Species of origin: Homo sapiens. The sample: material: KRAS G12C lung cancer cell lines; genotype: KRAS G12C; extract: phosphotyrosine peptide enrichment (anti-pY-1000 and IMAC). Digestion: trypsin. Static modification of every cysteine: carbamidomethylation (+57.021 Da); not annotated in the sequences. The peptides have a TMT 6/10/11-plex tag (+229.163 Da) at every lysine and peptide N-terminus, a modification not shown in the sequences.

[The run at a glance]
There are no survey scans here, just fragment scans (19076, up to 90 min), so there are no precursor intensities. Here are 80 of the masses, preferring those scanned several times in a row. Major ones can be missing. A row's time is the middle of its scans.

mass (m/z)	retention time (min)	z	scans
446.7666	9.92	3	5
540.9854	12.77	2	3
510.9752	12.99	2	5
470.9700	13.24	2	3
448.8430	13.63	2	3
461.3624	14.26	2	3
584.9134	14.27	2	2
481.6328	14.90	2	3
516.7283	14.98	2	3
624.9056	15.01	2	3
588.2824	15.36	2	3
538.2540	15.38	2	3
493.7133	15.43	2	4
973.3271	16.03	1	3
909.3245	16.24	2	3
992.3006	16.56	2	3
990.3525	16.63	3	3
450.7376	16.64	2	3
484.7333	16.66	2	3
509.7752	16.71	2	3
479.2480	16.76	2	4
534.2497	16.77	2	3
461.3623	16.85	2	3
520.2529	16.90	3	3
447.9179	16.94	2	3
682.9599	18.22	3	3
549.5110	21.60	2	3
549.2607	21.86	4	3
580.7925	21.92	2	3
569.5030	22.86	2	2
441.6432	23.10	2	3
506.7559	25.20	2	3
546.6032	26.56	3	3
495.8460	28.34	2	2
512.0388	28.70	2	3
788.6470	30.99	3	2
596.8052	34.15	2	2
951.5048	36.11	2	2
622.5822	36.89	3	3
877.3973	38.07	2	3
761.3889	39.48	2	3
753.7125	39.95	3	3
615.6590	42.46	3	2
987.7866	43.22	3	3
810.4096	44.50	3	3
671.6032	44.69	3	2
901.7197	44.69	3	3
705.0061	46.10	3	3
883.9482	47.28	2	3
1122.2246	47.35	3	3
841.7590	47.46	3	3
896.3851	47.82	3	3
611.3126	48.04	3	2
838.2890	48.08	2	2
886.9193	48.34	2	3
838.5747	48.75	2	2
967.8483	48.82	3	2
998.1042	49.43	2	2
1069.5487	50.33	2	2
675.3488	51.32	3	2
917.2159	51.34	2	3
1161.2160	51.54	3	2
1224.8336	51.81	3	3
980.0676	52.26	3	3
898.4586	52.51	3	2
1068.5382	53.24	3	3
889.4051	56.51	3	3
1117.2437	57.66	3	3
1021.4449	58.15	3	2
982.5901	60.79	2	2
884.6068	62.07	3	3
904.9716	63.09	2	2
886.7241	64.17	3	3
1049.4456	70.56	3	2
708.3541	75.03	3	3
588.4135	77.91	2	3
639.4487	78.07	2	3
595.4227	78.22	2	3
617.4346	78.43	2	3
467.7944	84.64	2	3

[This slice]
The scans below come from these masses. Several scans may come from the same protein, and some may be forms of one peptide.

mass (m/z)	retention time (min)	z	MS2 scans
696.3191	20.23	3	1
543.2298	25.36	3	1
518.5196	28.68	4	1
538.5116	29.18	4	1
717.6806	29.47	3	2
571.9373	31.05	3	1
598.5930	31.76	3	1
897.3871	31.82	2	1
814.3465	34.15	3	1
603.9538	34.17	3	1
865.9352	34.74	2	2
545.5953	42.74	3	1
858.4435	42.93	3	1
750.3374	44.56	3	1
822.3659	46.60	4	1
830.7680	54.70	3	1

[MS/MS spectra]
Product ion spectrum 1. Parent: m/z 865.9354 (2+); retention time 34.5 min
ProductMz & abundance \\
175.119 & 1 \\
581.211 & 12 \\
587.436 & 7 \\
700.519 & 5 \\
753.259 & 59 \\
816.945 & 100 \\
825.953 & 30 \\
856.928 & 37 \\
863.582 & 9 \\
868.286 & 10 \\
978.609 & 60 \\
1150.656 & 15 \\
Putative peptide: KIYN(deam)GDY(ph)YR (prob. 65%)
From: Tyrosine-protein kinase receptor UFO (AXL, P30530), if the peptide is right
Fragment assignments:
ion	m/z
y1	175.119
y3	581.211
b1	587.436
b2	700.519
y5	753.259
precursor-98^2	816.945
precursor-18^2	856.928
b3	863.582
y6	868.286
b4	978.609
b6	1150.656

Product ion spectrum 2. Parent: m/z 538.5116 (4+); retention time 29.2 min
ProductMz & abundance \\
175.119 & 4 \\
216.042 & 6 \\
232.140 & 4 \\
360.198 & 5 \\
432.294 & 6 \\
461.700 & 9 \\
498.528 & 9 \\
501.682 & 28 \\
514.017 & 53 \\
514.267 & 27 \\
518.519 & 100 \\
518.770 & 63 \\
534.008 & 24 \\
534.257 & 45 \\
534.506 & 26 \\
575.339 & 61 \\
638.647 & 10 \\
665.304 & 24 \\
Putative peptide: KIYNGDY(ph)Y(ph)RQGR (prob. 80%); else KIY(ph)NGDY(ph)YRQGR (prob. 5%)
Same sequence; the site is what is uncertain.
From: Tyrosine-protein kinase receptor UFO (AXL, P30530)
Fragment assignments for the first candidate:
ion	m/z
y1	175.119
immonium Y(ph)	216.042
y2	232.140
y3	360.198
b3^2	432.294
y6^2	501.682
precursor-98^4	514.017
precursor-98^4+i	514.267
precursor-18^4	534.008
precursor-17^4	534.257
precursor-17^4+i	534.506
b6^2	575.339

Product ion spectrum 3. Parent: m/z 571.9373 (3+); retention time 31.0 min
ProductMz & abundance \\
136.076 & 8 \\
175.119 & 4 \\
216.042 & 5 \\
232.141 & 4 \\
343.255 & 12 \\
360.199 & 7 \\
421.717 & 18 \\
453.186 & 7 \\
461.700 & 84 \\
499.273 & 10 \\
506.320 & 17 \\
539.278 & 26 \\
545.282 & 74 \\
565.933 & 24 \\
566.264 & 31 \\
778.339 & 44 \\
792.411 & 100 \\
Putative peptide: IYNGDYY(ph)RQGR (prob. 55%); else IYNGDY(ph)YRQGR (prob. 45%)
Same sequence; the site is what is uncertain.
From: Tyrosine-protein kinase receptor UFO (AXL, P30530)
Fragment assignments for the first candidate:
ion	m/z
immonium Y	136.076
y1	175.119
immonium Y(ph)	216.042
y2	232.141
b1	343.255
y3	360.199
y6-17^2	453.186
y6^2	461.700
y4-17	499.273
b2	506.320
precursor-98^3	539.278
precursor-18^3	565.933
precursor-17^3	566.264
b5	792.411

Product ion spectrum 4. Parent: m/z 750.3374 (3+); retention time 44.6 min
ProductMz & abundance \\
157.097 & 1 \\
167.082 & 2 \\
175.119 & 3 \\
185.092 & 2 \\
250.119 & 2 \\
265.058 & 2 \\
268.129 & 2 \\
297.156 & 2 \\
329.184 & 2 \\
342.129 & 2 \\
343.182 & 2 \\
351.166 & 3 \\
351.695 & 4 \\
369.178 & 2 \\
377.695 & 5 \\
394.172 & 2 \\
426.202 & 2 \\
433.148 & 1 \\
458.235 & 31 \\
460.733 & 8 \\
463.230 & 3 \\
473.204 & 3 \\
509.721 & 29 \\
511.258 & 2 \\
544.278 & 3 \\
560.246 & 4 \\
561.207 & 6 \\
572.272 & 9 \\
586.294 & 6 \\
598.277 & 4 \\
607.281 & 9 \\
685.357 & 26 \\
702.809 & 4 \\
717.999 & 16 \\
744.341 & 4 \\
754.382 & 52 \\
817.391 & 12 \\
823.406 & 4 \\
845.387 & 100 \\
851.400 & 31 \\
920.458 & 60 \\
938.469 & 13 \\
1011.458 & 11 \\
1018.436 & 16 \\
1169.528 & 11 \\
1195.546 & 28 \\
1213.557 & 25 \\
Putative peptide: Y(ph)VLCPSTTPS(ph)PAQPADR (prob. 98%)
From: Tyrosine-protein kinase receptor UFO (AXL, P30530)
Fragment assignments:
ion	m/z
internal PS-28	157.097
internal PS-18	167.082
y1	175.119
internal PS	185.092
internal PS(ph)	265.058
internal PAQ	297.156
y7-17^2	369.178
y7^2	377.695
internal PS(ph)PA	433.148
y4	458.235
y9-98^2	460.733
b1	473.204
y9^2	509.721
y10-98^2	511.258
a2	544.278
y10^2	560.246
internal PS(ph)PAQ	561.207
b2	572.272
y5	586.294
b3	685.357
y13^2	702.809
precursor-18^3	744.341
y7	754.382
a4	817.391
y8-98	823.406
b4	845.387
y9-98	920.458
b6-18	1011.458
y9	1018.436
b8-18	1213.557

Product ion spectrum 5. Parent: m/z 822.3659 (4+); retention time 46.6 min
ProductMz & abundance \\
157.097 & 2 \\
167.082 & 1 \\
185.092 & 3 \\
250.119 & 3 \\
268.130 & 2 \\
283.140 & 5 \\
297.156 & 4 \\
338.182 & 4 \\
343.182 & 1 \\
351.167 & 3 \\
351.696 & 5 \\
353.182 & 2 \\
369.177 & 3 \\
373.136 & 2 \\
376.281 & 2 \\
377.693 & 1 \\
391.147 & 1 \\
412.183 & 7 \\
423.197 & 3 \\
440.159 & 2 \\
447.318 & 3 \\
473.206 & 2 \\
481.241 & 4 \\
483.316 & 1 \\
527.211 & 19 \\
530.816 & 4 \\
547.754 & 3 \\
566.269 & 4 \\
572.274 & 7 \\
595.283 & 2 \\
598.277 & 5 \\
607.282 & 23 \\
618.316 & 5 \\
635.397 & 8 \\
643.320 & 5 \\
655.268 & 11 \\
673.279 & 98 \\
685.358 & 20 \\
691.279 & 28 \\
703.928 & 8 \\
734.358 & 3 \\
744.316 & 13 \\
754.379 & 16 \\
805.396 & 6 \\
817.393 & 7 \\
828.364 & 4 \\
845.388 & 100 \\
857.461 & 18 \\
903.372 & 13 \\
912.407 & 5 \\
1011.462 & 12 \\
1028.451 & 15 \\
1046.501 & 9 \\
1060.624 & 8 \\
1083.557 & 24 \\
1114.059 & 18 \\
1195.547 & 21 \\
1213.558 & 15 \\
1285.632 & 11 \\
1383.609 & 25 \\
Putative peptide: Y(ph)VLCPS(ph)TTPSPAQPADRGSPAAPGQEDGA (prob. 35%); else Y(ph)VLCPSTT(ph)PSPAQPADRGSPAAPGQEDGA (prob. 20%); else Y(ph)VLCPSTTPS(ph)PAQPADRGSPAAPGQEDGA (prob. 10%); else Y(ph)VLCPST(ph)TPSPAQPADRGSPAAPGQEDGA (prob. 10%)
Same sequence; the site is what is uncertain.
From: Tyrosine-protein kinase receptor UFO (AXL, P30530), if the peptide is right
Fragment assignments for the first candidate:
ion	m/z
internal PS-28	157.097
internal PS-18	167.082
internal PS	185.092
internal PGQ	283.140
internal PAQ	297.156
internal PSPA	353.182
y4-18	373.136
y4	391.147
internal QPAD	412.183
b1	473.206
internal PSPAQ	481.241
internal PGQED	527.211
b2	572.274
y13-17^2	598.277
y7-18	655.268
y7	673.279
b3	685.358
y8	744.316
a4	817.393
b4	845.388
y10	912.407
b6-98	1011.462
y13-17	1195.547
b8-98	1213.558

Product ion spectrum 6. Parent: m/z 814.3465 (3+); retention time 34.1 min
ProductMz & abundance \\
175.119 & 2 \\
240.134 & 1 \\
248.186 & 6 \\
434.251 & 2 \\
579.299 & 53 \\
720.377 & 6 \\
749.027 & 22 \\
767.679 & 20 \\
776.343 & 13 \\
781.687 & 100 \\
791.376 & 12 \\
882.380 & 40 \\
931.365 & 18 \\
Putative peptide: AYDPDY(ph)ERAYS(ph)PEYRR selected as M+1 (prob. 45%); else AYDPDYERAY(ph)S(ph)PEYRR selected as M+1 (prob. 30%); else AYDPDYERAYS(ph)PEY(ph)RR selected as M+1 (prob. 5%)
Same sequence; the site is what is uncertain.
From: Tight junction protein 2 (TJP2, Q9UDY2), if the peptide is right
Fragment assignments for the first candidate:
ion	m/z
y1	175.119
b3	579.299
y5	720.377
y11-98^2	776.343
b5	791.376
y13-98^2	882.380
y13^2	931.365

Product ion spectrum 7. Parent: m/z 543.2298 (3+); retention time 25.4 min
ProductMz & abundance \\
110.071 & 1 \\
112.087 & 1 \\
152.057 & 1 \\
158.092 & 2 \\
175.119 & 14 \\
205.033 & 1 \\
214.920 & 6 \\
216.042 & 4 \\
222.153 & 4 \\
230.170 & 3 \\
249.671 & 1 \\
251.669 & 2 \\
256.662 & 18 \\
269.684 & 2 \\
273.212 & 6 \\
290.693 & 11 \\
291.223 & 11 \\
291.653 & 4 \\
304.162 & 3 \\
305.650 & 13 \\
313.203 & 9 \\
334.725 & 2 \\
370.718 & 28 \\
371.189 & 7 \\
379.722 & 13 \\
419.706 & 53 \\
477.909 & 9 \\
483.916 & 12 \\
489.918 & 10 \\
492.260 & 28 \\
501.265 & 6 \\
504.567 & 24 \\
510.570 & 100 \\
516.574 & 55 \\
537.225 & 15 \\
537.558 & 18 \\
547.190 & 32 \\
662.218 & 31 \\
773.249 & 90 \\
Putative peptide: GRS(ph)IDQDY(ph)ER (prob. 99%)
From: Tight junction protein 2 (TJP2, Q9UDY2)
Fragment assignments:
ion	m/z
immonium R-17	112.087
y1-17	158.092
y1	175.119
immonium Y(ph)	216.042
b2^2	222.153
whole tag	230.170
b3-98^2	256.662
y2	304.162
b3^2	305.650
b4-98^2	313.203
b5-98^2	370.718
b5^2	419.706
b7-98^2	492.260
precursor-98^3	510.570
precursor-18^3	537.225
precursor-17^3	537.558
y3	547.190
y4	662.218
y5-17	773.249

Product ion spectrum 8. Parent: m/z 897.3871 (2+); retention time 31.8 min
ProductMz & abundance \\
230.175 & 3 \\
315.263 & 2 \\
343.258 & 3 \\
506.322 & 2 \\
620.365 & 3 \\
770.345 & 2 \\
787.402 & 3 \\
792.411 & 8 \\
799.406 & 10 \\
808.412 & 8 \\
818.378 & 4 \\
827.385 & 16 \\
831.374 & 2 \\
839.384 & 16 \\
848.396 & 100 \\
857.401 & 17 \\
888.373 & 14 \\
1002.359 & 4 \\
Putative peptide: IYNGDY(ph)Y(ph)RQGR (prob. 90%)
From: Tyrosine-protein kinase receptor UFO (AXL, P30530)
Fragment assignments:
ion	m/z
a1	315.263
b1	343.258
b2	506.322
b3	620.365
b5	792.411
precursor-98^2	848.396
precursor-18^2	888.373
y6	1002.359

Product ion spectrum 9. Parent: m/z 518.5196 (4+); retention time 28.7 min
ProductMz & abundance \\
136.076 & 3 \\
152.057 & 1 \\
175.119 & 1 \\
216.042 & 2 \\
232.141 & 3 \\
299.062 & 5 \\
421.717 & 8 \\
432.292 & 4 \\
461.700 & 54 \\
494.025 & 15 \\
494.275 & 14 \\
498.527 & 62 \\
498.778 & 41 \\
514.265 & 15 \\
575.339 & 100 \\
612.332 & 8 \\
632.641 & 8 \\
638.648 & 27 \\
Putative peptide: KIYNGDY(ph)YRQGR (prob. 45%); else KIYNGDYY(ph)RQGR (prob. 45%)
Same sequence; the site is what is uncertain.
From: Tyrosine-protein kinase receptor UFO (AXL, P30530)
Fragment assignments for the first candidate:
ion	m/z
immonium Y	136.076
y1	175.119
immonium Y(ph)	216.042
y2	232.141
b3^2	432.292
y6^2	461.700
precursor-98^4	494.025
precursor-98^4+i	494.275
precursor-17^4	514.265
b6^2	575.339

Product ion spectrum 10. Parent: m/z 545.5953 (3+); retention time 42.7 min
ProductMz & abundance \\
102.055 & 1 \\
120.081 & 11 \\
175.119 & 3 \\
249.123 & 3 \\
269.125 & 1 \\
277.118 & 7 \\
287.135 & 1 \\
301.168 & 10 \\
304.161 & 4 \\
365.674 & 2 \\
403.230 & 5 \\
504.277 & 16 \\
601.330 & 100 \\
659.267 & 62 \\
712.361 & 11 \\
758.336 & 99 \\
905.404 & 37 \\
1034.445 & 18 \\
Putative peptide: Y(ph)GEVFEPTVER (prob. 99%)
From: Tyrosine-protein kinase receptor UFO (AXL, P30530)
Fragment assignments:
ion	m/z
immonium E	102.055
immonium F	120.081
y1	175.119
internal FE-28	249.123
internal FE	277.118
y2-17	287.135
y5^2	301.168
y2	304.161
y3	403.230
y4	504.277
y5	601.330
b3	659.267
y6-18	712.361
b4	758.336
b5	905.404
b6	1034.445

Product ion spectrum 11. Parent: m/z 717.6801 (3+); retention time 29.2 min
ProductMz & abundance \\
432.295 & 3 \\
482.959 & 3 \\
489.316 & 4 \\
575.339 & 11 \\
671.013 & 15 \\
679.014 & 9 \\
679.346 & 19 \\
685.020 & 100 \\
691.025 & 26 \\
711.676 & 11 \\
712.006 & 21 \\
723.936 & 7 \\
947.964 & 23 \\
Putative peptide: KIYNGDY(ph)Y(ph)RQGR (prob. 75%); else KIY(ph)NGDY(ph)YRQGR (prob. 5%); else KIY(ph)NGDYY(ph)RQGR (prob. 5%)
Same sequence; the site is what is uncertain.
From: Tyrosine-protein kinase receptor UFO (AXL, P30530)
Fragment assignments for the first candidate:
ion	m/z
b3^2	432.295
b4^2	489.316
b6^2	575.339
precursor-98^3	685.020
precursor-18^3	711.676
precursor-17^3	712.006

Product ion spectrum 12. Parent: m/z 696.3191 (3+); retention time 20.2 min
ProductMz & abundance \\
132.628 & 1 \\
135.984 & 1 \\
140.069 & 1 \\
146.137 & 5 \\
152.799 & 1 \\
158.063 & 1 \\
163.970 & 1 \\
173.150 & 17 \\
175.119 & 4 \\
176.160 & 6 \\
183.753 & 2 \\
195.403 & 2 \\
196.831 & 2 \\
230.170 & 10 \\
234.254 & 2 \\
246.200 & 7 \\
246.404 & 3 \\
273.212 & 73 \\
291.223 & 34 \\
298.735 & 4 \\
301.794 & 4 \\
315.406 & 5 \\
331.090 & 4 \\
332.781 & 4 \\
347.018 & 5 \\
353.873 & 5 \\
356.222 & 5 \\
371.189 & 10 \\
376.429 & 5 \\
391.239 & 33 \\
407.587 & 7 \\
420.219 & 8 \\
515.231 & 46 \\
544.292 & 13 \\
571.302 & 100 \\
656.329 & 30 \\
Putative peptide: no confident match

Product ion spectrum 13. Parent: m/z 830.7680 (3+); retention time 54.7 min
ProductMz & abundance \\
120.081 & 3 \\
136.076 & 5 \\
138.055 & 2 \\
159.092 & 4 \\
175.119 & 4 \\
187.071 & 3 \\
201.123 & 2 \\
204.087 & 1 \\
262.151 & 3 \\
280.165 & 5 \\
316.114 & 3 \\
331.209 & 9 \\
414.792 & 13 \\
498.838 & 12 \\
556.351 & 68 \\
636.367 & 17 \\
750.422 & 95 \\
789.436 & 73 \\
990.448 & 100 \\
Putative peptide: LKQPADCLDGLY(ph)ALMSR selected as M+1 (prob. 90%)
From: Tyrosine-protein kinase receptor UFO (AXL, P30530)
Fragment assignments:
ion	m/z
immonium Y	136.076
y1	175.119
internal AD	187.071
y2	262.151
b3^2	414.792
b5^2	498.838
b6^2	556.351
b7^2	636.367
b9^2	750.422
y8	990.448

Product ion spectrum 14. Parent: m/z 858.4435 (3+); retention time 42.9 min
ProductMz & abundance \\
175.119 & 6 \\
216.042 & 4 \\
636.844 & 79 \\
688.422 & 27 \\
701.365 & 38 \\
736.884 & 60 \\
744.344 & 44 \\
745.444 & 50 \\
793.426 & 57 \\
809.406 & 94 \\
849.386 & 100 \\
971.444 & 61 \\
Putative peptide: TFLRPSPEDEAIY(ph)GPNTK (prob. 90%)
From: Tight junction protein 2 (TJP2, Q9UDY2)
Fragment assignments:
ion	m/z
immonium Y(ph)	216.042
b9^2	636.844
y4	688.422
b10^2	701.365
b11^2	736.884
y5	745.444
b12^2	793.426
y6-17	971.444

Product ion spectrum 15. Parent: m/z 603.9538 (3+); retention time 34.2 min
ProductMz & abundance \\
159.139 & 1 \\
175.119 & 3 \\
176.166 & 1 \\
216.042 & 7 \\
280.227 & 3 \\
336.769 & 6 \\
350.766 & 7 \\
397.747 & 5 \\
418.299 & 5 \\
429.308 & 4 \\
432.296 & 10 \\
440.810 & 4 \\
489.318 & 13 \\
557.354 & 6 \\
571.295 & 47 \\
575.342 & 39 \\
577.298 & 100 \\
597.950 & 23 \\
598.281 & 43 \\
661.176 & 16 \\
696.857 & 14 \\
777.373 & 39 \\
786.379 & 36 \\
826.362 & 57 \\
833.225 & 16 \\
Putative peptide: KIYNGDY(ph)Y(ph)R (prob. 98%)
From: Tyrosine-protein kinase receptor UFO (AXL, P30530)
Fragment assignments:
ion	m/z
y1	175.119
immonium Y(ph)	216.042
b2^2	350.766
b3^2	432.296
b4^2	489.318
precursor-98^3	571.295
b6^2	575.342
precursor-18^3	597.950
precursor-17^3	598.281
y3	661.176
b7^2	696.857
y5	833.225

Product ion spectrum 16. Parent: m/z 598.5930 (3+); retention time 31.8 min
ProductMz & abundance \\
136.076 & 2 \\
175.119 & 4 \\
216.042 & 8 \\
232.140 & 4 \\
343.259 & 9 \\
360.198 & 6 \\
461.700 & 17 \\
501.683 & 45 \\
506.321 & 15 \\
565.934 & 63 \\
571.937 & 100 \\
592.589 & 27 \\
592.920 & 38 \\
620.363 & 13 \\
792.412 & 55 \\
The same neutral mass as scan 8, in a different charge state and at about the same time. The peaks in common include that scan's b1, b2, b3 and b5.
Putative peptide: IYNGDY(ph)Y(ph)RQGR (prob. 99%)
From: Tyrosine-protein kinase receptor UFO (AXL, P30530)
Fragment assignments:
ion	m/z
immonium Y	136.076
y1	175.119
immonium Y(ph)	216.042
y2	232.140
b1	343.259
y3	360.198
y6^2	501.683
b2	506.321
precursor-98^3	565.934
precursor-18^3	592.589
precursor-17^3	592.920
b3	620.363
b5	792.412

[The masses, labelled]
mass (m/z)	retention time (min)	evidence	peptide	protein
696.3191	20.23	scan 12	unknown	-
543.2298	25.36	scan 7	GRS(ph)IDQDY(ph)ER	TJP2
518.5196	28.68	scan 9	KIYNGDY(ph)YRQGR (site uncertain)	AXL
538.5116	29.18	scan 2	KIYNGDY(ph)Y(ph)RQGR (site uncertain)	AXL
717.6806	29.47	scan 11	KIYNGDY(ph)Y(ph)RQGR (site uncertain)	AXL
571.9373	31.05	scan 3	IYNGDYY(ph)RQGR (site uncertain)	AXL
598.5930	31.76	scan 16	IYNGDY(ph)Y(ph)RQGR	AXL
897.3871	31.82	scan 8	IYNGDY(ph)Y(ph)RQGR	AXL
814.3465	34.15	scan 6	AYDPDY(ph)ERAYS(ph)PEYRR selected as M+1 (only a guess)	TJP2, if the peptide is right
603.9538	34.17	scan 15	KIYNGDY(ph)Y(ph)R	AXL
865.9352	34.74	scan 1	KIYN(deam)GDY(ph)YR (uncertain)	AXL, if the peptide is right
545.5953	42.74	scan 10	Y(ph)GEVFEPTVER	AXL
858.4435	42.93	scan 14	TFLRPSPEDEAIY(ph)GPNTK	TJP2
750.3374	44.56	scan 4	Y(ph)VLCPSTTPS(ph)PAQPADR	AXL
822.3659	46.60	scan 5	Y(ph)VLCPS(ph)TTPSPAQPADRGSPAAPGQEDGA (only a guess)	AXL, if the peptide is right
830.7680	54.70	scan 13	LKQPADCLDGLY(ph)ALMSR selected as M+1	AXL

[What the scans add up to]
- Scans 2, 3, 4, 8, 9, 10, 11, 13, 15 and 16: 6 peptides of Tyrosine-protein kinase receptor UFO (AXL, P30530). These scans cover residues 481-491, 696-707, 768-784 and 866-882 of its 894 residues. Scans 1 and 5 may belong here too.
- Scans 7 and 14: 2 peptides of Tight junction protein 2 (TJP2, Q9UDY2). These scans cover residues 242-251 and 494-511 of its 1190 residues. Scan 6 may belong here too.